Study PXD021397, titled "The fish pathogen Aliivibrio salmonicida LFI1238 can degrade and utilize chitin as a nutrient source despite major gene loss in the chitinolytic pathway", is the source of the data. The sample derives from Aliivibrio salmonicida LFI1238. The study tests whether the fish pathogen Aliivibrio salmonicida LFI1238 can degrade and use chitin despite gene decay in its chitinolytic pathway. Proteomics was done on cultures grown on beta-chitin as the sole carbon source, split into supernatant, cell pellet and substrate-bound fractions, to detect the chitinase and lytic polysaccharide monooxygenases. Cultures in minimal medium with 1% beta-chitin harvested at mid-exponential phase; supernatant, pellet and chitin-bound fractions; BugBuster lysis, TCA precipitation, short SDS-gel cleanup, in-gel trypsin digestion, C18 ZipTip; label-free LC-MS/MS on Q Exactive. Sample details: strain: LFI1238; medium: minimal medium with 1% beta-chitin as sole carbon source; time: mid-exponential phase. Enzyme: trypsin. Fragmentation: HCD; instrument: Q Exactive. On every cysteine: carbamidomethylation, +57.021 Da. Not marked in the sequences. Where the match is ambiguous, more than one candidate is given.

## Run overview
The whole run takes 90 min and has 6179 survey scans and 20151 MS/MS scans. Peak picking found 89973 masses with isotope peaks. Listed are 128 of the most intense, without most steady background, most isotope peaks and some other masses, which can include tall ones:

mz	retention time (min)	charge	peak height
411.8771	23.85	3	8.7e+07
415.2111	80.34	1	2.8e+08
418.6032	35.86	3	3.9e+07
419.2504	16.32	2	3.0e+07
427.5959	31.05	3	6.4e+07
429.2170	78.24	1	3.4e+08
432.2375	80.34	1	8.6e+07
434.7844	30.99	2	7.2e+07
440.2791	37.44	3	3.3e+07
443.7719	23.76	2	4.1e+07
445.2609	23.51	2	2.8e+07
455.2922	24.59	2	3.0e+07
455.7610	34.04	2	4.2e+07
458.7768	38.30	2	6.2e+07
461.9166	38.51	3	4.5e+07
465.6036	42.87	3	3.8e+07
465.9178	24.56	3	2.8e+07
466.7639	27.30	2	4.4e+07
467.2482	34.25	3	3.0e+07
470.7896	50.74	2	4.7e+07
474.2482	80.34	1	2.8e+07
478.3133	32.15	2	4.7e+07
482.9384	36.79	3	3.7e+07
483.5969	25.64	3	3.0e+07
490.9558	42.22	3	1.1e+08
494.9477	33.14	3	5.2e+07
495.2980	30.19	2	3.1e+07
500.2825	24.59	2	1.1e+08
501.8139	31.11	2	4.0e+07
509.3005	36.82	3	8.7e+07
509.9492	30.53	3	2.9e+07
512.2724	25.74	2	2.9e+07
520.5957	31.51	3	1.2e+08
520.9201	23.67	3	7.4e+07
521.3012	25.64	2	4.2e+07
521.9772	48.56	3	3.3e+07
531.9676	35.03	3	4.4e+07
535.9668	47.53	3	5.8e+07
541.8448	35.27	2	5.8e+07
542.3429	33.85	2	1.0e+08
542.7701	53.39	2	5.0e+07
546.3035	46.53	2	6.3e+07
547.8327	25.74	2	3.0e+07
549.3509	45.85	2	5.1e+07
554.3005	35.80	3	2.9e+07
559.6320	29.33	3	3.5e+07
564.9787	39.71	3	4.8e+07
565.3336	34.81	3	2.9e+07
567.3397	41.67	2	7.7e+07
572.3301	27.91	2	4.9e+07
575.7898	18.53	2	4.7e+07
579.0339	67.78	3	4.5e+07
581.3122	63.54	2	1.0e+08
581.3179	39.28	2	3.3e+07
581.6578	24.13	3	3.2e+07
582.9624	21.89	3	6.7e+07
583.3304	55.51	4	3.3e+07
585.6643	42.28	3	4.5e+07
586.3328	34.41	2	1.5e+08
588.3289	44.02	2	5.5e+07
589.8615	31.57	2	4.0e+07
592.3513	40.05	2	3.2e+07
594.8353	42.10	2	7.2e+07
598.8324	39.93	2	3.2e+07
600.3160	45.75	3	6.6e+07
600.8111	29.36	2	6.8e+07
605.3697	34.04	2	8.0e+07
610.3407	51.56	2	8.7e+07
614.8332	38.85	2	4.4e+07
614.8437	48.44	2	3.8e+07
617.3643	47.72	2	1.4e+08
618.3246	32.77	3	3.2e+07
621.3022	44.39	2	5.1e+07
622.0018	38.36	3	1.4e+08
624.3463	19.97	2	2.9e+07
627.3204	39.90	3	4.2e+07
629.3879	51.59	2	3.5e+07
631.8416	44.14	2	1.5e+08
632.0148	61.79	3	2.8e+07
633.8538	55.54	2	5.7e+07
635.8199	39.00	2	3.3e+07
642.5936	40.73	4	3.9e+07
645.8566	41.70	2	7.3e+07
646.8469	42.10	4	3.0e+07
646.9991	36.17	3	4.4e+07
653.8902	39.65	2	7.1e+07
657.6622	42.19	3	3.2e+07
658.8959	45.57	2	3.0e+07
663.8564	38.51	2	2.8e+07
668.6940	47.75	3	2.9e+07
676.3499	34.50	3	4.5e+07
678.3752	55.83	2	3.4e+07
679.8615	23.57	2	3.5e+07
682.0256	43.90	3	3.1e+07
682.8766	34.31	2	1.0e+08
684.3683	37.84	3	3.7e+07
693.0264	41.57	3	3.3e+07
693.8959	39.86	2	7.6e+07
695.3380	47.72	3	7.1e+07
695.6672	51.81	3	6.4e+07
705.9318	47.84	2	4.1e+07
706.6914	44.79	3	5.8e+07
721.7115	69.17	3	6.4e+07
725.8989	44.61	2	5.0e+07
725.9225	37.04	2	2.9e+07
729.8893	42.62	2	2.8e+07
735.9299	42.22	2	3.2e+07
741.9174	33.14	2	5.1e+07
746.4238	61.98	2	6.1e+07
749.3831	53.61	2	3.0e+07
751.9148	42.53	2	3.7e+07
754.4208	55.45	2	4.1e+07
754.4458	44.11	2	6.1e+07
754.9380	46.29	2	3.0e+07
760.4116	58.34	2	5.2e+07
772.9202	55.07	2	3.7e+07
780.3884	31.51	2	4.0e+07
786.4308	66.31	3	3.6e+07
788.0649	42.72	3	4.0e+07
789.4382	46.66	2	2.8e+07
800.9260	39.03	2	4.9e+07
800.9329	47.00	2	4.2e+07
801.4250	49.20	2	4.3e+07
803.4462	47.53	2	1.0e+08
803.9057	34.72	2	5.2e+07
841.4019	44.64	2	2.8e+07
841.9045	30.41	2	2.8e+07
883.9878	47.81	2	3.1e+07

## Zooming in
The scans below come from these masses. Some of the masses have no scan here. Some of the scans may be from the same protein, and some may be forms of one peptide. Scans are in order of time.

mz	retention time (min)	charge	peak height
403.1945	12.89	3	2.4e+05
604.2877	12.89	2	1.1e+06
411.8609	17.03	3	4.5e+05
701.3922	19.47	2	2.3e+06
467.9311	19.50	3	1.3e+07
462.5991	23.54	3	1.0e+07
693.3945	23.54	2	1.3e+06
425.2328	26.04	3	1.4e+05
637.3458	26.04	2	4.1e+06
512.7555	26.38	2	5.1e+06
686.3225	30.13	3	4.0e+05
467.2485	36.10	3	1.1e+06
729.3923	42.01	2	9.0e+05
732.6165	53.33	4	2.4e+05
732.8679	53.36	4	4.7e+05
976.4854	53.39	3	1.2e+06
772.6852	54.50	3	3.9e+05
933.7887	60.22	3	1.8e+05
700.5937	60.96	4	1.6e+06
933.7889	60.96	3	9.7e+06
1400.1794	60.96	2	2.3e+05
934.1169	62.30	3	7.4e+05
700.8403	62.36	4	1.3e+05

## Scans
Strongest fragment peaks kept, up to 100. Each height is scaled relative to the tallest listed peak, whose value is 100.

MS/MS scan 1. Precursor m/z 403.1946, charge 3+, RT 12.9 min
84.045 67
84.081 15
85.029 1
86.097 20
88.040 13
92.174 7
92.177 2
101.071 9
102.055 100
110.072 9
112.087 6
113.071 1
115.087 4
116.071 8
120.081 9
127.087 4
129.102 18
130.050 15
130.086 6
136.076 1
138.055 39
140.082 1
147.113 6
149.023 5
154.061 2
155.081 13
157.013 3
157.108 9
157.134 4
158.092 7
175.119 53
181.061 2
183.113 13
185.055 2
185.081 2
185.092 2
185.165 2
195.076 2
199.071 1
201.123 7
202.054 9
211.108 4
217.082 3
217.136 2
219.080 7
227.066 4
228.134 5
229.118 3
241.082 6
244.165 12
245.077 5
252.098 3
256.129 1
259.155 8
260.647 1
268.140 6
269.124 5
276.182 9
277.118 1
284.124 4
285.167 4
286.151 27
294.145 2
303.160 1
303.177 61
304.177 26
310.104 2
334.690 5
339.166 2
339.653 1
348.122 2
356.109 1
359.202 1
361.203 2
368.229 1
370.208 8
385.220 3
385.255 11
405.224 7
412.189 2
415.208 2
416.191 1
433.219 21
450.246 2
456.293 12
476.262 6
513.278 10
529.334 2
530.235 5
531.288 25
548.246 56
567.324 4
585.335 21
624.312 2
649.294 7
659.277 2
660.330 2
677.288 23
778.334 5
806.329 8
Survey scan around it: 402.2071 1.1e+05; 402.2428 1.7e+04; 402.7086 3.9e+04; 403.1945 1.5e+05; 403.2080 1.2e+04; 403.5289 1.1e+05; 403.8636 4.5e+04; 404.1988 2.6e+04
Ion assignments: y1 +R at 175.119, y2 +Q at 303.177, y4 +EV at 531.288, y5 +E at 660.330, b2 +RF at 304.177, b3 +E at 433.219, b4 +D at 548.246, b5 +E at 677.288, b6 +E at 806.329, y1-H2O at 157.108, y1-NH3 at 158.092, y2-H2O at 285.167, y2-NH3 at 286.151, y3-NH3 at 385.220, y4-H2O at 513.278, b3-H2O at 415.208, b3-NH3 at 416.191, b4-H2O at 530.235, b5-H2O at 659.277, a2 at 276.182, a3 at 405.224, a5 at 649.294, a6 at 778.334, imm. E-H2O at 84.045, imm. D at 88.040, imm. Q at 101.071, imm. E at 102.055, imm. R-NH3 at 112.087, imm. F at 120.081
Matches:
- RFEDEEVQR (confident)
Further peaks fit a co-eluting peptide: AM[Oxidation]EAPLR, 2+, precursor 402.21. Ions: b2 at 219.080, b3 at 348.122, y3 at 385.255, y4 at 456.293, y5 at 585.335

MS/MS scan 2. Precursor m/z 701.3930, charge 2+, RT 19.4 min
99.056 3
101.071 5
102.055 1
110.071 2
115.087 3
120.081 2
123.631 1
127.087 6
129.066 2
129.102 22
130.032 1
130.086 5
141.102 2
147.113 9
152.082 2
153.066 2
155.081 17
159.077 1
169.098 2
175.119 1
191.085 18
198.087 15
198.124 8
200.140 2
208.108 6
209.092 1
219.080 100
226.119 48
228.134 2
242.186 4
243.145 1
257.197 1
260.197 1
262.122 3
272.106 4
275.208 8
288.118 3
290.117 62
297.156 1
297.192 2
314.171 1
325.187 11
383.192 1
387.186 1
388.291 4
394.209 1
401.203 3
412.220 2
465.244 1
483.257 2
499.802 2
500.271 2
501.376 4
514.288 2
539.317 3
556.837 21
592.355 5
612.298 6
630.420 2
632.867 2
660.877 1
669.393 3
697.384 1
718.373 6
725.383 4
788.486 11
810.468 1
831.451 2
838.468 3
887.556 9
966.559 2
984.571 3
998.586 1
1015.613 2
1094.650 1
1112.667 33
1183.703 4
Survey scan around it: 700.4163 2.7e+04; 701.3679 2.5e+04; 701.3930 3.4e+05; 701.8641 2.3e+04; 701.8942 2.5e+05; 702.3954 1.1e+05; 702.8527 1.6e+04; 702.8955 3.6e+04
Ion assignments: y1 +K at 147.113, y2 +K at 275.208, y3 +L at 388.291, y4 +I at 501.376, y5 +E at 630.420, y7 +SA at 788.486, y8 +V at 887.556, y9 +Q at 1015.613, y10 +P at 1112.667, y10²⁺ at 556.837, y11 +A at 1183.703, y11²⁺ at 592.355, b2 +M[Oxidation]A at 219.080, b3 +A at 290.117, y1-H2O at 129.102, y1-NH3 at 130.086, y2-H2O at 257.197, y9-NH3 at 998.586, y9-NH3²⁺ at 499.802, y10-H2O at 1094.650, b2-CH4SO at 155.081, b3-CH4SO at 226.119, b3-H2O at 272.106, a2 at 191.085, a3 at 262.122, p-CH4SO²⁺ at 669.393, internal AP-CO at 141.102, internal SA at 159.077, internal AP at 169.098, internal QV-CO at 200.140, internal QV at 228.134, internal LK at 242.186, internal SAE at 288.118, internal APQ at 297.156, internal AEI at 314.171, internal PQV at 325.187, internal VSAE at 387.186, internal SAEI at 401.203, internal PQVS at 412.220, internal PQVSA at 483.257, internal PQVSAE at 612.298, imm. Q at 101.071, imm. E at 102.055
Matches:
- M[Oxidation]AAPQVSAEILKK (confident)

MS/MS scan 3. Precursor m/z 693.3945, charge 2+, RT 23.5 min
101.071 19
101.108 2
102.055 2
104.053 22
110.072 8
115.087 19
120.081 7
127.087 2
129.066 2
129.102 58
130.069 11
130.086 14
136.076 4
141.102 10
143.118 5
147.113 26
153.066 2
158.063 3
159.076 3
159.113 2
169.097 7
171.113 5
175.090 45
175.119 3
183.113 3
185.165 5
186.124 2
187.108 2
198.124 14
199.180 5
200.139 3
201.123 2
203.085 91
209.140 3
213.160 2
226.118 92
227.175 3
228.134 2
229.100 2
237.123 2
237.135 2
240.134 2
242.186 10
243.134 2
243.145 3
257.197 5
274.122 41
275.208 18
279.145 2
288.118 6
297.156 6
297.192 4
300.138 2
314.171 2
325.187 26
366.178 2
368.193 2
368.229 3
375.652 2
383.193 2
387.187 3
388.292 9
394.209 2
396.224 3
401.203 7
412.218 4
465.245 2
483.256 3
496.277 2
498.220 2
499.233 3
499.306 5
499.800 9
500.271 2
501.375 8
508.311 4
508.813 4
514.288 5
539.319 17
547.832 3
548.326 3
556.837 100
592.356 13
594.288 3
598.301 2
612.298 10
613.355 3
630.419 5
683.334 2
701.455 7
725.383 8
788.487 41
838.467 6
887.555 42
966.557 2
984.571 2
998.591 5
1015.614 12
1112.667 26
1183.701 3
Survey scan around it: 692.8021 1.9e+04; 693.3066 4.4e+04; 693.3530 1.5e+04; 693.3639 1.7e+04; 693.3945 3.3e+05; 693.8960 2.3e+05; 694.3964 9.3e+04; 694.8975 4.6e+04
Relative to scan 2, the neutral mass is about 16.00 Da lighter. The peaks in common include that scan's y5, y7, y8, y9, y10, y10²⁺, y11 and y11²⁺. Moved by the same mass: that scan's b2 to 203.085, b3 to 274.122.
Ion assignments: y1 +K at 147.113, y2 +K at 275.208, y3 +L at 388.292, y4 +I at 501.375, y5 +E at 630.419, y6 +A at 701.455, y7 +S at 788.487, y8 +V at 887.555, y9 +Q at 1015.614, y9²⁺ at 508.311, y10 +P at 1112.667, y10²⁺ at 556.837, y11 +A at 1183.701, y11²⁺ at 592.356, b2 +MA at 203.085, b3 +A at 274.122, b5 +PQ at 499.233, b6 +V at 598.301, y1-H2O at 129.102, y1-NH3 at 130.086, y2-H2O at 257.197, y9-NH3 at 998.591, y9-H2O²⁺ at 499.306, y9-NH3²⁺ at 499.800, y10-H2O²⁺ at 547.832, y10-NH3²⁺ at 548.326, a2 at 175.090, internal AP-CO at 141.102, internal SA at 159.076, internal VS-CO at 159.113, internal AP at 169.097, internal VS at 187.108, internal PQ-CO at 198.124, internal IL-CO at 199.180, internal QV-CO at 200.139, internal PQ at 226.118, internal IL at 227.175, internal QV at 228.134, internal AAP at 240.134, internal LK at 242.186, internal EI at 243.134, internal SAE at 288.118, internal APQ at 297.156, internal AEI at 314.171, internal PQV at 325.187, internal AAPQ at 368.193, internal VSAE at 387.187, internal APQV at 396.224, internal SAEI at 401.203, internal PQVS at 412.218, internal PQVSA at 483.256, internal PQVSAE at 612.298, imm. Q at 101.071, imm. K at 101.108, imm. E at 102.055, imm. M at 104.053, y9²⁺ isotope at 508.813
Matches:
- MAAPQVSAEILKK (confident)

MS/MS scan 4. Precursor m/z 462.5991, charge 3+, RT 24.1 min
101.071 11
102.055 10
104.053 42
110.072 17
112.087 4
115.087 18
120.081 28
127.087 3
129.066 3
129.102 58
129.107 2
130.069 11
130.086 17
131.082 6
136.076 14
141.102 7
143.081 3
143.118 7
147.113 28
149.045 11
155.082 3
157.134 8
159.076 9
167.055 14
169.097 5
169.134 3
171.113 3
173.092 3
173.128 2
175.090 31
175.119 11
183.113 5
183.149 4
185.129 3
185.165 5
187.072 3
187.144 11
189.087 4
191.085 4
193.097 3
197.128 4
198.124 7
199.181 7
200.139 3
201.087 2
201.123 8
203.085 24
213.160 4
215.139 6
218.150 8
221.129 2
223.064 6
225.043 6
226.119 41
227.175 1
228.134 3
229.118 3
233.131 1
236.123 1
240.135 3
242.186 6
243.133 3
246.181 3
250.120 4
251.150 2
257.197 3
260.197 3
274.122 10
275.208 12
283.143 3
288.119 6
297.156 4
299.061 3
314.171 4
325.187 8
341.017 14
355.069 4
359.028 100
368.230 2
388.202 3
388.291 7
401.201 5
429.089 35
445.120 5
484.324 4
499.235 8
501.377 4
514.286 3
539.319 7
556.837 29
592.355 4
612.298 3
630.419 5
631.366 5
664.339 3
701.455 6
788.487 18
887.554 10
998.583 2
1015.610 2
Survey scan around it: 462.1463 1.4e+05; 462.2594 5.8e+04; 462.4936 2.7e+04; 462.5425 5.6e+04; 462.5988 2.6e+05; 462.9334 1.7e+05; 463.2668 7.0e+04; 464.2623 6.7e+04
Same neutral mass as scan 3, at another charge. Recurring here: scan 3's y4, y5, y6, y7, y8, y9, y10²⁺ and y11²⁺.
Ion assignments: y1 +K at 147.113, y2 +K at 275.208, y3 +L at 388.291, y4 +I at 501.377, y5 +E at 630.419, y6 +A at 701.455, y7 +S at 788.487, y8 +V at 887.554, y9 +Q at 1015.610, y10²⁺ +P at 556.837, y11²⁺ +A at 592.355, b2 +MA at 203.085, b3 +A at 274.122, b5 +PQ at 499.235, y1-H2O at 129.102, y1-NH3 at 130.086, y2-H2O at 257.197, y9-NH3 at 998.583, a2 at 175.090, internal AAP at 240.135, internal SAE at 288.119, internal APQ at 297.156, internal AEI at 314.171, internal PQV at 325.187, internal SAEI at 401.201, internal PQVSAE at 612.298, imm. Q at 101.071, imm. E at 102.055, imm. M at 104.053
Matches:
- MAAPQVSAEILKK (confident)

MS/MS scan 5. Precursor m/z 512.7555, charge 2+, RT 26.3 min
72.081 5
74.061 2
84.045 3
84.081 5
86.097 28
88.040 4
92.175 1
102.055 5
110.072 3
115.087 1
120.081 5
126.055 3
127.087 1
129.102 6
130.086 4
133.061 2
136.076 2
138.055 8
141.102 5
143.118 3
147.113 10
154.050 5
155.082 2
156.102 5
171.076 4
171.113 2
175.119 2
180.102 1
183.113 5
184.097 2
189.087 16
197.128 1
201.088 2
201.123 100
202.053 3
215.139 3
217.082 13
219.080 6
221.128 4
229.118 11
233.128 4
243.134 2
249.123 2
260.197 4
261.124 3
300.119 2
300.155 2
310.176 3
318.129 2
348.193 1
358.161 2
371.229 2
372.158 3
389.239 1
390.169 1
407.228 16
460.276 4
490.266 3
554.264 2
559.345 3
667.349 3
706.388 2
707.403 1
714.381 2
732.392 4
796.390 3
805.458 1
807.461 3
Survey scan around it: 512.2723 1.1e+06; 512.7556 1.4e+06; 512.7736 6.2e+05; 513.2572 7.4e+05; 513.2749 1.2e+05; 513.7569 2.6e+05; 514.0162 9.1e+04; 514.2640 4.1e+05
Ion assignments: y1 +K at 147.113, y2 +Y at 310.176, y3 +P at 407.228, y4 +M[Oxidation] at 554.264, y5 +I at 667.349, y6 +E at 796.390, b2 +DI at 229.118, b3 +E at 358.161, y1-H2O at 129.102, y1-NH3 at 130.086, y4-CH4SO at 490.266, y6-CH4SO at 732.392, a1 at 88.040, a2 at 201.123, internal IE-CO at 215.139, internal IE at 243.134, internal IM[Oxidation] at 261.124, internal EIM[Oxidation]-H2O at 372.158, internal EIM[Oxidation] at 390.169, imm. E-H2O at 84.045, imm. K-NH3 at 84.081, imm. L/I at 86.097, imm. E at 102.055, imm. Y at 136.076
Matches:
- DIEIM[Oxidation]PYK (confident)
Further peaks fit a co-eluting peptide: SETFVAELK, 2+, precursor 512.27. Ions: b2 at 217.082, y2 at 260.197, b3 at 318.129, y3 at 389.239, y4 at 460.276, y5 at 559.345, y7 at 807.461

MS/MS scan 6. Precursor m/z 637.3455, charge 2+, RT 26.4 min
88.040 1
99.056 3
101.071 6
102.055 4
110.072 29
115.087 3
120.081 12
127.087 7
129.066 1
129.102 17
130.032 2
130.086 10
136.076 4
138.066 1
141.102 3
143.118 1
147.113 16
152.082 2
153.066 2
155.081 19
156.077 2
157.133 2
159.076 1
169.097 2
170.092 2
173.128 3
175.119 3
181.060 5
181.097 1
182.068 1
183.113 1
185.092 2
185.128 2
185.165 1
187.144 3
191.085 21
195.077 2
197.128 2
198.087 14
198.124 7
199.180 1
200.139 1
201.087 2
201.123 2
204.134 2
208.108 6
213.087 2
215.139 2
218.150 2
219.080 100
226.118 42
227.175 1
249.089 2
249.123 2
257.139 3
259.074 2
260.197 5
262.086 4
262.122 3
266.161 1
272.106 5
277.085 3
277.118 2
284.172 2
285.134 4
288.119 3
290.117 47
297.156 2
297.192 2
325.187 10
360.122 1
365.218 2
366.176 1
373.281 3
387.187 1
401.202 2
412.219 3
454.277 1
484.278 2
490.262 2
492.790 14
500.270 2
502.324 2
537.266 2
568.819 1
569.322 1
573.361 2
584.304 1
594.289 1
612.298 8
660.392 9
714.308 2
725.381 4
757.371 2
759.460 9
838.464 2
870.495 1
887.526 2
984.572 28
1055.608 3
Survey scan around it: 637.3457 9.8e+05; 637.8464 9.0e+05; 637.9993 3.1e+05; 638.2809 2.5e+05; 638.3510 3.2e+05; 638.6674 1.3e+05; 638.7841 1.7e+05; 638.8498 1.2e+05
Against scan 2, the neutral mass is about 128.10 Da lighter. Recurring here: that scan's b2, b3 and y1. Shifted by that mass: that scan's y3 to 260.197 (y2 here), y4 to 373.281 (y3 here), y5 to 502.324 (y4 here), y7 to 660.392 (y6 here), y8 to 759.460 (y7 here).
Ion assignments: y1 +K at 147.113, y2 +L at 260.197, y3 +I at 373.281, y4 +E at 502.324, y5 +A at 573.361, y6 +S at 660.392, y7 +V at 759.460, y8 +Q at 887.526, y9 +P at 984.572, y9²⁺ at 492.790, y10 +A at 1055.608, b2 +M[Oxidation]A at 219.080, b3 +A at 290.117, y1-H2O at 129.102, y1-NH3 at 130.086, y8-NH3 at 870.495, y9-NH3²⁺ at 484.278, b2-CH4SO at 155.081, b3-CH4SO at 226.118, b3-H2O at 272.106, a2 at 191.085, a3 at 262.122, internal AP-CO at 141.102, internal SA at 159.076, internal AP at 169.097, internal IL-CO at 199.180, internal AE at 201.087, internal IL at 227.175, internal SAE at 288.119, internal APQ at 297.156, internal PQV at 325.187, internal VSAE at 387.187, internal SAEI at 401.202, internal PQVS at 412.219, internal PQVSAE at 612.298, imm. Q at 101.071, imm. E at 102.055
Matches:
- M[Oxidation]AAPQVSAEILK (confident)

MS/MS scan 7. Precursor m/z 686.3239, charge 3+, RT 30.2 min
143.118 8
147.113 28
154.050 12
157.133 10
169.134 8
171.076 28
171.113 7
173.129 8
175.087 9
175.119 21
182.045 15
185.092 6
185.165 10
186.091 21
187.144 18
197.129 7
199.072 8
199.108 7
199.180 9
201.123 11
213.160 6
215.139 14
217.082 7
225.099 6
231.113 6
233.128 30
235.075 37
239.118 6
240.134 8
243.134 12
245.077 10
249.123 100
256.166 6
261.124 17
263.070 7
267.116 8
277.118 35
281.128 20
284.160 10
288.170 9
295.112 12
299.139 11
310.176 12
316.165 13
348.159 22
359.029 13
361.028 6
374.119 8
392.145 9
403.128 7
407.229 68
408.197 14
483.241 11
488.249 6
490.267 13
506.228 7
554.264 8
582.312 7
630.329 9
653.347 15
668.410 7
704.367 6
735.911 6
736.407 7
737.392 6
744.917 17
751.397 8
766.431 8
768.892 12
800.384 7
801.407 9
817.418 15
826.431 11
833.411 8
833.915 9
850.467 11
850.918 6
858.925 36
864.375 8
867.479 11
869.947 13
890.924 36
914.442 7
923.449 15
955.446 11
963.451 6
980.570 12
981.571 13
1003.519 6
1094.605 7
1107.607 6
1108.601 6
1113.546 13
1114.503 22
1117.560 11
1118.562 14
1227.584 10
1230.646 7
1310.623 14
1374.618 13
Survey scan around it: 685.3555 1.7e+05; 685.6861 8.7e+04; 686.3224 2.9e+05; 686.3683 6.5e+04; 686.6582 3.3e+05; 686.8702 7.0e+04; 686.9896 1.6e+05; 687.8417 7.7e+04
Against scan 5, the neutral mass is about 1032.45 Da heavier. Recurring here: that scan's y1, y2, y3 and y4.
Ion assignments: y1 +K at 147.113, y2 +Y at 310.176, y3 +P at 407.229, y4 +M[Oxidation] at 554.264, y11²⁺ at 704.367, y12²⁺ +E at 768.892, y13²⁺ +E at 833.411, y14²⁺ +D at 890.924, y15²⁺ +E at 955.446, b2 +FE at 277.118, b3 +D at 392.145, y4-CH4SO at 490.267, y13-CH4SO²⁺ at 801.407, y14-CH4SO²⁺ at 858.925, y15-CH4SO²⁺ at 923.449, a2 at 249.123, internal EDE at 374.119, y13²⁺ isotope at 833.915
Matches:
- FEDEEVQRDIEIM[Oxidation]PYK (confident)

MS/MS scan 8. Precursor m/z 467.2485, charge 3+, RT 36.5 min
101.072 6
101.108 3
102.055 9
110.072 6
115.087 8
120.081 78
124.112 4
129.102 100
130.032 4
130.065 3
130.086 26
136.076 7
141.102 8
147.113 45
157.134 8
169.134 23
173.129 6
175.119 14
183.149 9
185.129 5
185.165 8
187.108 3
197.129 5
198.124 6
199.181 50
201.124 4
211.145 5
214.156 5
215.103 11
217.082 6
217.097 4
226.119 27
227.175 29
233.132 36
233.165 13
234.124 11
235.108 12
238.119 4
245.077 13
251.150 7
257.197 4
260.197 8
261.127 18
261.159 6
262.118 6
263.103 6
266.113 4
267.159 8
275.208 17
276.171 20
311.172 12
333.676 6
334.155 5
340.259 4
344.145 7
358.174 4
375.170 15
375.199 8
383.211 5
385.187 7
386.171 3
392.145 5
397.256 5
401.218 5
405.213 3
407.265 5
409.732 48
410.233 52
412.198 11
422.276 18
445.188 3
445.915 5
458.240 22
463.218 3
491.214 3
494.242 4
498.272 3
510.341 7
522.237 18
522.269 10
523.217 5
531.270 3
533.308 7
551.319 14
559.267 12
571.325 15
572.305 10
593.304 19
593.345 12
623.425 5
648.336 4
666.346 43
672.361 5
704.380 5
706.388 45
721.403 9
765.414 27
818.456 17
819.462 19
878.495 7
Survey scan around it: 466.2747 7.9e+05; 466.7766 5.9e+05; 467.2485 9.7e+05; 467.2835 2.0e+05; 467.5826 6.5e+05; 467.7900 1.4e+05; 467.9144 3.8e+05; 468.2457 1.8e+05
Ion assignments: y1 +K at 147.113, y2 +K at 275.208, y3 +F at 422.276, y4 +E at 551.319, y5 +D at 666.346, y5²⁺ at 333.676, y6 +V at 765.414, y6²⁺ at 383.211, y7 +L at 878.495, b2 +M[Oxidation]I at 261.127, b3 +N at 375.170, b4 +F at 522.237, y1-H2O at 129.102, y1-NH3 at 130.086, y2-H2O at 257.197, y4-H2O at 533.308, y4-H2O²⁺ at 267.159, y5-H2O at 648.336, b2-CH4SO at 197.129, b3-CH4SO at 311.172, b4-CH4SO at 458.240, b5-CH4SO at 571.325, a2 at 233.132, a4 at 494.242, p-CH4SO³⁺ at 445.915, internal VDE at 344.145, internal DEF at 392.145, internal EFK at 405.213, internal VDEF at 491.214, imm. K at 101.108, imm. E at 102.055, imm. F at 120.081
Matches:
- M[Oxidation]INFLVDEFKK (confident)

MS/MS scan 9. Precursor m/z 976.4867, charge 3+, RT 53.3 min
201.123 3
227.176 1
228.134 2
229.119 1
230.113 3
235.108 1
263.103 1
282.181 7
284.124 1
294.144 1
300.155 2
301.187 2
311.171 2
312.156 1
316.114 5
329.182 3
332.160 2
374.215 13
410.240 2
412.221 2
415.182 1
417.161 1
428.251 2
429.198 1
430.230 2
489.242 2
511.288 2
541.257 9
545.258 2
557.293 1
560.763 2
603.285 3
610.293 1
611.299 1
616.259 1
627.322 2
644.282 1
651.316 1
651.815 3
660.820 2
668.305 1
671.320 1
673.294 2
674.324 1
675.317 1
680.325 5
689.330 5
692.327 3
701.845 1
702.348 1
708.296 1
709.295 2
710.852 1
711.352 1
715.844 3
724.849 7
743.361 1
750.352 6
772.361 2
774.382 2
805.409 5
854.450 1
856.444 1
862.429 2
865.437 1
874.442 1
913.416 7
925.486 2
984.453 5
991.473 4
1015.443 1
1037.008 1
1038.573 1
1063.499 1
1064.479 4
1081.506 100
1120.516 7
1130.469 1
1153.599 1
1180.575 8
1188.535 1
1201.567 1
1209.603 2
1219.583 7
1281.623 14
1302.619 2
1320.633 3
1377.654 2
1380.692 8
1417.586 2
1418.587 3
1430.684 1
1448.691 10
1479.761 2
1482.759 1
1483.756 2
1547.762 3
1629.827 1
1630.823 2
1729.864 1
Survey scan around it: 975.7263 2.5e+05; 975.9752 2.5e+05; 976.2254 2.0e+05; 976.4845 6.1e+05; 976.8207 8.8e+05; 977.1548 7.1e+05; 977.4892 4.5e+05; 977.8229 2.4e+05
Ion assignments: y3 +AQR at 374.215, y4 +D at 489.242, y5 +N at 603.285, y6 +F at 750.352, y7 +Y at 913.416, y8 +A at 984.453, y9 +P at 1081.506, y9²⁺ at 541.257, y10 +V at 1180.575, y11 +T at 1281.623, y12 +V at 1380.692, y13 +V at 1479.761, b3 +KTA at 301.187, b4 +E at 430.230, b5 +D at 545.258, b6 +F at 692.327, b7 +L at 805.409, b8 +G at 862.429, b9 +E at 991.473, b10 +E at 1120.516, b10²⁺ at 560.763, b11 +V at 1219.583, b11²⁺ at 610.293, b12 +T at 1320.633, b12²⁺ at 660.820, b13 +G at 1377.654, b13²⁺ at 689.330, b14 +A at 1448.691, b14²⁺ at 724.849, b15 +V at 1547.762, b15²⁺ at 774.382, b17²⁺ +VT at 874.442, y9-H2O at 1063.499, y9-NH3 at 1064.479, b4-H2O at 412.221, b11-H2O at 1201.567, b12-H2O at 1302.619, b12-H2O²⁺ at 651.815, b13-H2O²⁺ at 680.325, b14-H2O at 1430.684, b14-H2O²⁺ at 715.844, b17-H2O at 1729.864, b17-H2O²⁺ at 865.437, internal VT at 201.123, internal GAV at 228.134, internal EV at 229.119, internal TGA at 230.113, internal AY at 235.108, internal DF at 263.103, internal LGE at 300.155, internal AED at 316.114, internal VTGA at 329.182, internal PAY at 332.160, internal GEEV at 415.182, internal TAED at 417.161, internal LGEE at 429.198, internal PAYFND at 708.296
Matches:
- KTAEDFLGEEVTGAVVTVPAYFNDAQR (confident)
Further peaks fit a co-eluting peptide: VASHDYVNEDTGEIIIAANQEFSLEDLANLSQAGHK, 4+, precursor 975.48. Ions: y6 at 627.322, b6 at 673.294, b7 at 772.361, y8 at 854.450, y9 at 925.486, b9 at 1015.443, y10 at 1038.573, b10 at 1130.469, y11 at 1153.599, b13 at 1417.586, y14 at 1482.759, y15 at 1629.827

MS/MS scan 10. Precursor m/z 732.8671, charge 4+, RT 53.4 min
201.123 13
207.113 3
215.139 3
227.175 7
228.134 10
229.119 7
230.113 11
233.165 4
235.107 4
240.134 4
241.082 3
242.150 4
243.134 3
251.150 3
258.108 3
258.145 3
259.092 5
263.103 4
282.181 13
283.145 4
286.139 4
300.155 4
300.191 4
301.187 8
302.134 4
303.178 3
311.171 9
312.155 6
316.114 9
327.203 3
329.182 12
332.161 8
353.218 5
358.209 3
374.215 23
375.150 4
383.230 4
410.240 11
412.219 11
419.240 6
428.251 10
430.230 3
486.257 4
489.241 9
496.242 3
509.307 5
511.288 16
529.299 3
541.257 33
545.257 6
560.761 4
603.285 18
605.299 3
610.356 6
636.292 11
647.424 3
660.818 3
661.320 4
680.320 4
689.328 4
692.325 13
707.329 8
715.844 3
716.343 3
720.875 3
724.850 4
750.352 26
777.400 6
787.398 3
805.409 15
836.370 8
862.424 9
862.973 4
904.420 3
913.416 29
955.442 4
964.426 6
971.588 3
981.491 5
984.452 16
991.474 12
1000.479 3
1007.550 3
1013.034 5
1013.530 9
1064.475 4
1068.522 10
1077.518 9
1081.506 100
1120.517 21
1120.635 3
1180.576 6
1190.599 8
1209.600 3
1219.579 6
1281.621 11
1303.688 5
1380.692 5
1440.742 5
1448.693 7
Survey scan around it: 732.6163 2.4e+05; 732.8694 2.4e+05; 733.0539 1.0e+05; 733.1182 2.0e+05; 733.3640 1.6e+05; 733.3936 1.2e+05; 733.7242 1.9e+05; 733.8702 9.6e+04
Ion assignments: y2 +QR at 303.178, y3 +A at 374.215, y4 +D at 489.241, y5 +N at 603.285, y6 +F at 750.352, y7 +Y at 913.416, y8 +A at 984.452, y9 +P at 1081.506, y9²⁺ at 541.257, y10 +V at 1180.576, y11 +T at 1281.621, y12 +V at 1380.692, b3 +KTA at 301.187, b4 +E at 430.230, b5 +D at 545.257, b6 +F at 692.325, b7 +L at 805.409, b8 +G at 862.424, b9 +E at 991.474, b9²⁺ at 496.242, b10 +E at 1120.517, b10²⁺ at 560.761, b11 +V at 1219.579, b12²⁺ +T at 660.818, b13²⁺ +G at 689.328, b14 +A at 1448.693, b14²⁺ at 724.850, y9-NH3 at 1064.475, b4-H2O at 412.219, b7-H2O at 787.398, b13-H2O²⁺ at 680.320, b14-H2O²⁺ at 715.844, internal VT at 201.123, internal AY-CO at 207.113, internal GAV at 228.134, internal EV at 229.119, internal TGA at 230.113, internal AY at 235.107, internal VTG-H2O at 240.134, internal EE-H2O at 241.082, internal VTG at 258.145, internal EE at 259.092, internal DF at 263.103, internal VVT-H2O at 282.181, internal LGE at 300.155, internal VVT at 300.191, internal TAE at 302.134, internal AED at 316.114, internal GAVV at 327.203, internal VTGA at 329.182, internal PAY at 332.161, b12²⁺ isotope at 661.320, b14-H2O²⁺ isotope at 716.343
Matches:
- KTAEDFLGEEVTGAVVTVPAYFNDAQR picked at isotope +1 (confident)

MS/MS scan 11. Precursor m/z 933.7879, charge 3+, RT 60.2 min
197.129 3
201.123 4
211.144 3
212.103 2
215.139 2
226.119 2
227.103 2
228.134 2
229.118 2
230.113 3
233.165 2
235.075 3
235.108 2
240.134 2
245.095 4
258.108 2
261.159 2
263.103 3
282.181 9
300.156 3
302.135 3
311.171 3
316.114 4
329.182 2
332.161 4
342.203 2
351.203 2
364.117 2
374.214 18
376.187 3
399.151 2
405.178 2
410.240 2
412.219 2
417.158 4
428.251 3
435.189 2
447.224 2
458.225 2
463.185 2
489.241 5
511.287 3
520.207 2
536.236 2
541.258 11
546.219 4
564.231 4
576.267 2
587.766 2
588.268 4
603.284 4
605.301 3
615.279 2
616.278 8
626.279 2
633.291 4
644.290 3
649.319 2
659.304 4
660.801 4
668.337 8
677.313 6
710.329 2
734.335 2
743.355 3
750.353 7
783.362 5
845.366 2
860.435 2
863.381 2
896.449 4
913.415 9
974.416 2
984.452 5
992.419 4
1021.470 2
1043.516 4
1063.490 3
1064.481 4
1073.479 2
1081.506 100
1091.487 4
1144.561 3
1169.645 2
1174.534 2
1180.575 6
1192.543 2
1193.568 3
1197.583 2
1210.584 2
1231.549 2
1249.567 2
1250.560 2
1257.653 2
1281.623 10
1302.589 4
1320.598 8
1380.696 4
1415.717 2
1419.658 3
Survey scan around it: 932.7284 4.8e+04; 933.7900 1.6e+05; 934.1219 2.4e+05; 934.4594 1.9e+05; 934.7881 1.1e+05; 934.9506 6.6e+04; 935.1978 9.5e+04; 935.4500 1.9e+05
Compared with scan 9, the neutral mass is about 128.10 Da lighter. Shared peaks include that scan's y6, y7, y8, y9, y9²⁺, y10, y11 and y12. Shifted by that mass: that scan's b4 to 302.135 (b3 here), b5 to 417.158 (b4 here), b6 to 564.231 (b5 here), b7 to 677.313 (b6 here), b8 to 734.335 (b7 here).
Ion assignments: y3 +AQR at 374.214, y4 +D at 489.241, y5 +N at 603.284, y6 +F at 750.353, y7 +Y at 913.415, y8 +A at 984.452, y9 +P at 1081.506, y9²⁺ at 541.258, y10 +V at 1180.575, y11 +T at 1281.623, y12 +V at 1380.696, b3 +TAE at 302.135, b4 +D at 417.158, b5 +F at 564.231, b6 +L at 677.313, b7 +G at 734.335, b8 +E at 863.381, b9 +E at 992.419, b10 +V at 1091.487, b11 +T at 1192.543, b12 +G at 1249.567, b13 +A at 1320.598, b14 +V at 1419.658, y9-H2O at 1063.490, y9-NH3 at 1064.481, b4-H2O at 399.151, b5-H2O at 546.219, b6-H2O at 659.304, b8-H2O at 845.366, b9-H2O at 974.416, b10-H2O at 1073.479, b11-H2O at 1174.534, b12-H2O at 1231.549, b13-H2O at 1302.589, a5 at 536.236, a6 at 649.319, internal VP at 197.129, internal VT at 201.123, internal TGA-H2O at 212.103, internal GAV at 228.134, internal EV at 229.118, internal TGA at 230.113, internal FL-CO at 233.165, internal AY at 235.108, internal FL at 261.159, internal DF at 263.103, internal LGE at 300.156, internal AED at 316.114, internal VTGA at 329.182, internal PAY at 332.161, internal DFL at 376.187, internal FLGE at 447.224, internal AEDF at 463.185, b12 isotope at 1250.560
Matches:
- TAEDFLGEEVTGAVVTVPAYFNDAQR (confident)

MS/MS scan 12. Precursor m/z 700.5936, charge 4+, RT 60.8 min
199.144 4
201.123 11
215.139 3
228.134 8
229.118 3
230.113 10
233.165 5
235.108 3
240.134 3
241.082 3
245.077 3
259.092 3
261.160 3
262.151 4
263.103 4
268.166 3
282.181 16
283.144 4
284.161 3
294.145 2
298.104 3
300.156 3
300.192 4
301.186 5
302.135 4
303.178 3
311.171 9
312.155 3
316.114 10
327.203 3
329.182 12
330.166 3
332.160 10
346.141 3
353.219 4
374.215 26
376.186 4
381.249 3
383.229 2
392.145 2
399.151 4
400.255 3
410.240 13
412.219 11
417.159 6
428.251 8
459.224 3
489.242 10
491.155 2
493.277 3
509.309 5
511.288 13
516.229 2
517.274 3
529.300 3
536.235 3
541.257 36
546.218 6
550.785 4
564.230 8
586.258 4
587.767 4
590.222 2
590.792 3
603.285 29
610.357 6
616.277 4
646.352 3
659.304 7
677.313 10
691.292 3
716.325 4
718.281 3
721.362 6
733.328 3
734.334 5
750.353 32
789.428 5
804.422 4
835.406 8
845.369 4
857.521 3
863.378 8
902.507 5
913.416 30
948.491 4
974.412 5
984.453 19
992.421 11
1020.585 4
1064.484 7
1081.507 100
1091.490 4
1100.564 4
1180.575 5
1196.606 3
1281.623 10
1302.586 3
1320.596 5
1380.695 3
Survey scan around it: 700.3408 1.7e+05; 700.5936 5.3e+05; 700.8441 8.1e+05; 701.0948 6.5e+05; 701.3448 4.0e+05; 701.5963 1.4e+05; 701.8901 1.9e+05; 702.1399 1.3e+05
The same neutral mass as scan 11, at another charge. Shared peaks include that scan's y6, y7, y8, y9, y9²⁺, y10, y11 and y12.
Ion assignments: y2 +QR at 303.178, y3 +A at 374.215, y4 +D at 489.242, y5 +N at 603.285, y6 +F at 750.353, y7 +Y at 913.416, y8 +A at 984.453, y9 +P at 1081.507, y9²⁺ at 541.257, y10 +V at 1180.575, y10²⁺ at 590.792, y11 +T at 1281.623, y12 +V at 1380.695, b3 +TAE at 302.135, b4 +D at 417.159, b5 +F at 564.230, b6 +L at 677.313, b7 +G at 734.334, b8 +E at 863.378, b9 +E at 992.421, b10 +V at 1091.490, b13 +TGA at 1320.596, y5-NH3 at 586.258, y6-NH3 at 733.328, y9-NH3 at 1064.484, b4-H2O at 399.151, b5-H2O at 546.218, b6-H2O at 659.304, b7-H2O at 716.325, b8-H2O at 845.369, b9-H2O at 974.412, b13-H2O at 1302.586, a5 at 536.235, internal VV at 199.144, internal VT at 201.123, internal GAV at 228.134, internal EV at 229.118, internal TGA at 230.113, internal FL-CO at 233.165, internal AY at 235.108, internal EE-H2O at 241.082, internal ED at 245.077, internal EE at 259.092, internal FL at 261.160, internal DF at 263.103, internal VPA at 268.166, internal VVT-H2O at 282.181, internal AED-H2O at 298.104, internal LGE at 300.156, internal VVT at 300.192, internal EVT-H2O at 312.155, internal AED at 316.114, internal GAVV at 327.203, internal VTGA at 329.182, internal EVT at 330.166, internal PAY at 332.160, internal DFL at 376.186, internal EDF at 392.145
Matches:
- TAEDFLGEEVTGAVVTVPAYFNDAQR (confident)

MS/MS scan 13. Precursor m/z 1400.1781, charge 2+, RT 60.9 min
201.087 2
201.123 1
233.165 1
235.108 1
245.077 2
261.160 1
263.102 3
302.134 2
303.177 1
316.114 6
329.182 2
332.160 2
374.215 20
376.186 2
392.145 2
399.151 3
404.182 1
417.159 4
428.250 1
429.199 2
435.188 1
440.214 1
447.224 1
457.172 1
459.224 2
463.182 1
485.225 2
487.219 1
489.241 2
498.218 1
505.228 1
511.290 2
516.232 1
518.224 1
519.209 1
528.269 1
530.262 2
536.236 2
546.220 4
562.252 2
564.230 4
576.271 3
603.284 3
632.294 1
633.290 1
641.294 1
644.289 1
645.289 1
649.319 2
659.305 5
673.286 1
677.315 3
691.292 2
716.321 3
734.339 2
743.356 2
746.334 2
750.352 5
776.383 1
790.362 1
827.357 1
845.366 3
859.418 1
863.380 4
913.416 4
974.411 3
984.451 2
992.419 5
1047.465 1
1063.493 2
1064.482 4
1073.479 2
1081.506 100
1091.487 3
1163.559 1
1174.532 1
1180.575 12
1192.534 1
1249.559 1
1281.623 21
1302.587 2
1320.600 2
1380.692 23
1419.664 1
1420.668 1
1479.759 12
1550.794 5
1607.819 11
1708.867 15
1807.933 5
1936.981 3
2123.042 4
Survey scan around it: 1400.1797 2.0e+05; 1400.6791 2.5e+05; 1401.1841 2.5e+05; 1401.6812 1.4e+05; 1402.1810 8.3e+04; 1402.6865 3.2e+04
The same neutral mass as scan 11, at another charge. Recurring here: that scan's y5, y6, y7, y8, y9, y10, y11 and y12.
Ion assignments: y2 +QR at 303.177, y3 +A at 374.215, y4 +D at 489.241, y5 +N at 603.284, y6 +F at 750.352, y7 +Y at 913.416, y8 +A at 984.451, y9 +P at 1081.506, y10 +V at 1180.575, y11 +T at 1281.623, y12 +V at 1380.692, y13 +V at 1479.759, y14 +A at 1550.794, y15 +G at 1607.819, y16 +T at 1708.867, y17 +V at 1807.933, y18 +E at 1936.981, y20 +GE at 2123.042, b3 +TAE at 302.134, b4 +D at 417.159, b5 +F at 564.230, b6 +L at 677.315, b7 +G at 734.339, b8 +E at 863.380, b9 +E at 992.419, b10 +V at 1091.487, b11 +T at 1192.534, b12 +G at 1249.559, b13 +A at 1320.600, b14 +V at 1419.664, y9-H2O at 1063.493, y9-NH3 at 1064.482, b4-H2O at 399.151, b5-H2O at 546.220, b6-H2O at 659.305, b7-H2O at 716.321, b8-H2O at 845.366, b9-H2O at 974.411, b10-H2O at 1073.479, b11-H2O at 1174.532, b13-H2O at 1302.587, a5 at 536.236, a6 at 649.319, internal AE at 201.087, internal VT at 201.123, internal FL-CO at 233.165, internal AY at 235.108, internal ED at 245.077, internal FL at 261.160, internal DF at 263.102, internal AED at 316.114, internal VTGA at 329.182, internal PAY at 332.160, internal DFL at 376.186, internal EDF at 392.145, internal LGEE at 429.199, internal FLGE at 447.224, internal AEDF at 463.182, internal EDFL at 505.228, b14 isotope at 1420.668
Matches:
- TAEDFLGEEVTGAVVTVPAYFNDAQR (confident)

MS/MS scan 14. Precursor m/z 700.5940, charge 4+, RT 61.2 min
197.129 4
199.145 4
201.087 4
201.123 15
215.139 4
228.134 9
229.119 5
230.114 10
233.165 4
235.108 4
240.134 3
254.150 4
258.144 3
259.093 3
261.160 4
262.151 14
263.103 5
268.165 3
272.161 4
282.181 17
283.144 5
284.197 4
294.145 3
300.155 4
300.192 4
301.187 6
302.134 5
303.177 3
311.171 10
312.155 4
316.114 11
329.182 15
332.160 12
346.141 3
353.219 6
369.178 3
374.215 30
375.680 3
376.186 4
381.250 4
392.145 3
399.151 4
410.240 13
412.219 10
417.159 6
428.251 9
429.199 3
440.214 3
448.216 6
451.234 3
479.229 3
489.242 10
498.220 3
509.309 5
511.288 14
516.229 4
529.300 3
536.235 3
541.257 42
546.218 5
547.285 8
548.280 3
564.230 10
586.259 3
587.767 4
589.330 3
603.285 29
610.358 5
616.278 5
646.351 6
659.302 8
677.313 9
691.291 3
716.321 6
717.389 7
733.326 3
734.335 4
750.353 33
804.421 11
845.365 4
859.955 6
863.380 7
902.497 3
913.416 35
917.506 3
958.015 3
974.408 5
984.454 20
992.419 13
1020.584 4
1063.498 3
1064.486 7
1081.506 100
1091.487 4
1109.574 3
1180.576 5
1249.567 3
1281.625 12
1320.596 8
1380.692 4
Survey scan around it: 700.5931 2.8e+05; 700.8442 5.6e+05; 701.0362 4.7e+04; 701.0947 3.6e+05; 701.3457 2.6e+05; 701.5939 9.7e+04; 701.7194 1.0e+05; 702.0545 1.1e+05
The same precursor as scan 12 and at about the same time. The peaks in common include scan 12's y6, y7, y8, y9, y9²⁺, y10, y11 and y12.
Ion assignments: y2 +QR at 303.177, y3 +A at 374.215, y4 +D at 489.242, y5 +N at 603.285, y6 +F at 750.353, y6²⁺ at 375.680, y7 +Y at 913.416, y8 +A at 984.454, y9 +P at 1081.506, y9²⁺ at 541.257, y10 +V at 1180.576, y11 +T at 1281.625, y12 +V at 1380.692, b3 +TAE at 302.134, b4 +D at 417.159, b5 +F at 564.230, b6 +L at 677.313, b7 +G at 734.335, b8 +E at 863.380, b9 +E at 992.419, b10 +V at 1091.487, b12 +TG at 1249.567, b13 +A at 1320.596, y5-NH3 at 586.259, y6-NH3 at 733.326, y9-H2O at 1063.498, y9-NH3 at 1064.486, b4-H2O at 399.151, b5-H2O at 546.218, b6-H2O at 659.302, b7-H2O at 716.321, b8-H2O at 845.365, b9-H2O at 974.408, a5 at 536.235, internal VP at 197.129, internal VV at 199.145, internal AE at 201.087, internal VT at 201.123, internal GAV at 228.134, internal EV at 229.119, internal TGA at 230.114, internal FL-CO at 233.165, internal AY at 235.108, internal VTG-H2O at 240.134, internal VTG at 258.144, internal EE at 259.093, internal FL at 261.160, internal DF at 263.103, internal VPA at 268.165, internal VVT-H2O at 282.181, internal LGE at 300.155, internal VVT at 300.192, internal AED at 316.114, internal VTGA at 329.182, internal PAY at 332.160, internal DFL at 376.186, internal EDF at 392.145, internal LGEE at 429.199, internal PAYF at 479.229
Matches:
- TAEDFLGEEVTGAVVTVPAYFNDAQR (confident)
Further peaks fit a co-eluting peptide: AIVAEVNEAASGALSAVVADSR, 3+, precursor 700.71. Ions: y2 at 262.151, b3 at 284.197, y4 at 448.216, y5 at 547.285, y6 at 646.351, y7 at 717.389, y8 at 804.421, y9 at 917.506

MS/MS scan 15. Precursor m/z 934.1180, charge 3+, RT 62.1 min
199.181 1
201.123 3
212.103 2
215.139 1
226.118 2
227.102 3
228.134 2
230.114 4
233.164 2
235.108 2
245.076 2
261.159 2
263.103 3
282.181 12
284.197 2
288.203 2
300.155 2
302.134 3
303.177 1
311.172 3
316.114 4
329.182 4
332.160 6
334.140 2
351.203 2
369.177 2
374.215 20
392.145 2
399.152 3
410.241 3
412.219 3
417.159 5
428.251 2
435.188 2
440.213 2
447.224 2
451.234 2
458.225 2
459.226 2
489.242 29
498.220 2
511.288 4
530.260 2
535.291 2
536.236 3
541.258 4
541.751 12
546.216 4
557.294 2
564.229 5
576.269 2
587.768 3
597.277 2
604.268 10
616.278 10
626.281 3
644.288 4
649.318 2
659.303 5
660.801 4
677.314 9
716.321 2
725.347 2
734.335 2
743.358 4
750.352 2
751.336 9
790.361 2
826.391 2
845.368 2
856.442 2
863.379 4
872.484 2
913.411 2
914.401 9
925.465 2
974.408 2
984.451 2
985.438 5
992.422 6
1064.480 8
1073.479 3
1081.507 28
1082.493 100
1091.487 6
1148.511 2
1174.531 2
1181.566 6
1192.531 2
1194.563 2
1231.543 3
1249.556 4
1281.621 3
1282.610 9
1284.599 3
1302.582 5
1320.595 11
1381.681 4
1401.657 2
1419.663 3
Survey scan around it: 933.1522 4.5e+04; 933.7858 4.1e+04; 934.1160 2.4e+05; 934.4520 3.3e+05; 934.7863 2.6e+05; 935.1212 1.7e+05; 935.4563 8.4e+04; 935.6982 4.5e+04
Compared with scan 14, this peptide measures about 0.99 Da heavier. The peaks in common include scan 14's b8, b9, b10, b12, b13, y2, y3 and y4. Shifted by that mass: that scan's y5 to 604.268, y6 to 751.336, y7 to 914.401, y8 to 985.438, y9 to 1082.493.
Ion assignments: y2 +QR at 303.177, y3 +A at 374.215, y4 +D at 489.242, y5 +N[Deamidated] at 604.268, y6 +F at 751.336, y7 +Y at 914.401, y8 +A at 985.438, y9 +P at 1082.493, y9²⁺ at 541.751, y10 +V at 1181.566, y11 +T at 1282.610, y12 +V at 1381.681, b3 +TAE at 302.134, b4 +D at 417.159, b5 +F at 564.229, b6 +L at 677.314, b7 +G at 734.335, b8 +E at 863.379, b9 +E at 992.422, b10 +V at 1091.487, b11 +T at 1192.531, b12 +G at 1249.556, b13 +A at 1320.595, b14 +V at 1419.663, y9-H2O at 1064.480, b4-H2O at 399.152, b5-H2O at 546.216, b6-H2O at 659.303, b7-H2O at 716.321, b8-H2O at 845.368, b9-H2O at 974.408, b10-H2O at 1073.479, b11-H2O at 1174.531, b12-H2O at 1231.543, b13-H2O at 1302.582, b14-H2O at 1401.657, a5 at 536.236, a6 at 649.318, internal VT at 201.123, internal TGA-H2O at 212.103, internal GAV at 228.134, internal TGA at 230.114, internal FL-CO at 233.164, internal AY at 235.108, internal ED at 245.076, internal FL at 261.159, internal DF at 263.103, internal LGE at 300.155, internal AED at 316.114, internal VTGA at 329.182, internal PAY at 332.160, internal EDF at 392.145, internal FLGE at 447.224
Matches:
- TAEDFLGEEVTGAVVTVPAYFN[Deamidated]DAQR (confident)

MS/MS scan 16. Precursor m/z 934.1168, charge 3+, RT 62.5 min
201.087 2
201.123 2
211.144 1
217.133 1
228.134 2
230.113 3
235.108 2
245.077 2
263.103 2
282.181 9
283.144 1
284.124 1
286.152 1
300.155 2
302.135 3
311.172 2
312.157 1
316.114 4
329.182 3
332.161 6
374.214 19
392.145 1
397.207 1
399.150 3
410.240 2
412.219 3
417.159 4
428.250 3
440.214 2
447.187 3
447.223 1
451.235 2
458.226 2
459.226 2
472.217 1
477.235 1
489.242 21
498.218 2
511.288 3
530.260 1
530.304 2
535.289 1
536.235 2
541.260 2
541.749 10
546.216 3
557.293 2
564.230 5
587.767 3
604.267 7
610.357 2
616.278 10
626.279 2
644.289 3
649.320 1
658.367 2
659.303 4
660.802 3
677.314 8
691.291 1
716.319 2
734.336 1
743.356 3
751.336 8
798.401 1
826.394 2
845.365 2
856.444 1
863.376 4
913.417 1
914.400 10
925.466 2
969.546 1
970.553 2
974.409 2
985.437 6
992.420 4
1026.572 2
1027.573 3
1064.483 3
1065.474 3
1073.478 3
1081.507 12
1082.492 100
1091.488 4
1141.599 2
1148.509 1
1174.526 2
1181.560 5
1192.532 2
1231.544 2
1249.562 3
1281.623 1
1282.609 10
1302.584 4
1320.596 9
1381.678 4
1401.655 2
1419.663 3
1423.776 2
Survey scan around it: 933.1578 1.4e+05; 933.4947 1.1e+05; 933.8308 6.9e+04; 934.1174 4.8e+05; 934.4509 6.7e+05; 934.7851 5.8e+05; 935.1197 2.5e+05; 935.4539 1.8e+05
Same precursor as scan 15 and at about the same time. Recurring here: that scan's y6, y7, y8, y9, y9²⁺, y10, y11 and y12.
Ion assignments: y3 +AQR at 374.214, y4 +D at 489.242, y5 +N[Deamidated] at 604.267, y6 +F at 751.336, y7 +Y at 914.400, y8 +A at 985.437, y9 +P at 1082.492, y9²⁺ at 541.749, y10 +V at 1181.560, y11 +T at 1282.609, y12 +V at 1381.678, b3 +TAE at 302.135, b4 +D at 417.159, b5 +F at 564.230, b6 +L at 677.314, b7 +G at 734.336, b8 +E at 863.376, b9 +E at 992.420, b10 +V at 1091.488, b11 +T at 1192.532, b12 +G at 1249.562, b13 +A at 1320.596, b14 +V at 1419.663, y2-NH3 at 286.152, y4-NH3 at 472.217, y9-H2O at 1064.483, b3-H2O at 284.124, b4-H2O at 399.150, b5-H2O at 546.216, b6-H2O at 659.303, b7-H2O at 716.319, b8-H2O at 845.365, b9-H2O at 974.409, b10-H2O at 1073.478, b11-H2O at 1174.526, b12-H2O at 1231.544, b13-H2O at 1302.584, b14-H2O at 1401.655, a5 at 536.235, a6 at 649.320, internal AE at 201.087, internal VT at 201.123, internal GAV at 228.134, internal TGA at 230.113, internal AY at 235.108, internal ED at 245.077, internal DF at 263.103, internal LGE at 300.155, internal AED at 316.114, internal VTGA at 329.182, internal PAY at 332.161, internal EDF at 392.145, internal FLGE at 447.223
Matches:
- TAEDFLGEEVTGAVVTVPAYFN[Deamidated]DAQR (confident)

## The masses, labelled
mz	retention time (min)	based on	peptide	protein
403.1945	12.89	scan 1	RFEDEEVQR	dnaK
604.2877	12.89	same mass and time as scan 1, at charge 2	RFEDEEVQR	dnaK
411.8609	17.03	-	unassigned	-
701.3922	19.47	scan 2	M[Oxidation]AAPQVSAEILKK	dnaK
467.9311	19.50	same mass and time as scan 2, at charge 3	M[Oxidation]AAPQVSAEILKK	dnaK
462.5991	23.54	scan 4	MAAPQVSAEILKK	dnaK
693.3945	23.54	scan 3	MAAPQVSAEILKK	dnaK
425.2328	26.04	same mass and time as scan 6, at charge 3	M[Oxidation]AAPQVSAEILK	dnaK
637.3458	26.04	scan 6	M[Oxidation]AAPQVSAEILK	dnaK
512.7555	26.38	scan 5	DIEIM[Oxidation]PYK	dnaK
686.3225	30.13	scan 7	FEDEEVQRDIEIM[Oxidation]PYK	dnaK
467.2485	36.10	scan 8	M[Oxidation]INFLVDEFKK	dnaK
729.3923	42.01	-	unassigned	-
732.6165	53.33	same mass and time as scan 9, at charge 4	KTAEDFLGEEVTGAVVTVPAYFNDAQR	dnaK
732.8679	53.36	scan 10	KTAEDFLGEEVTGAVVTVPAYFNDAQR picked at isotope +1	dnaK
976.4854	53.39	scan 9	KTAEDFLGEEVTGAVVTVPAYFNDAQR	dnaK
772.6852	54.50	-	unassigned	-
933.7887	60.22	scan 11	TAEDFLGEEVTGAVVTVPAYFNDAQR	dnaK
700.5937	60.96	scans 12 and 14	TAEDFLGEEVTGAVVTVPAYFNDAQR	dnaK
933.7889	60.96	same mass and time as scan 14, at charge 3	TAEDFLGEEVTGAVVTVPAYFNDAQR	dnaK
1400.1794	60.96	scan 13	TAEDFLGEEVTGAVVTVPAYFNDAQR	dnaK
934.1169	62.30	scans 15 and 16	TAEDFLGEEVTGAVVTVPAYFN[Deamidated]DAQR	dnaK
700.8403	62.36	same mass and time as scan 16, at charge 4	TAEDFLGEEVTGAVVTVPAYFN[Deamidated]DAQR	dnaK

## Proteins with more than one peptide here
- Scans 1, 2, 3, 4, 5, 6, 7, 8, 9, 10, 11, 12, 13, 14, 15 and 16: 8 peptides of Chaperone protein DnaK (dnaK, B6EKA1). These scans cover residues 75-91, 109-121, 124-150 and 235-245 of its 633 residues.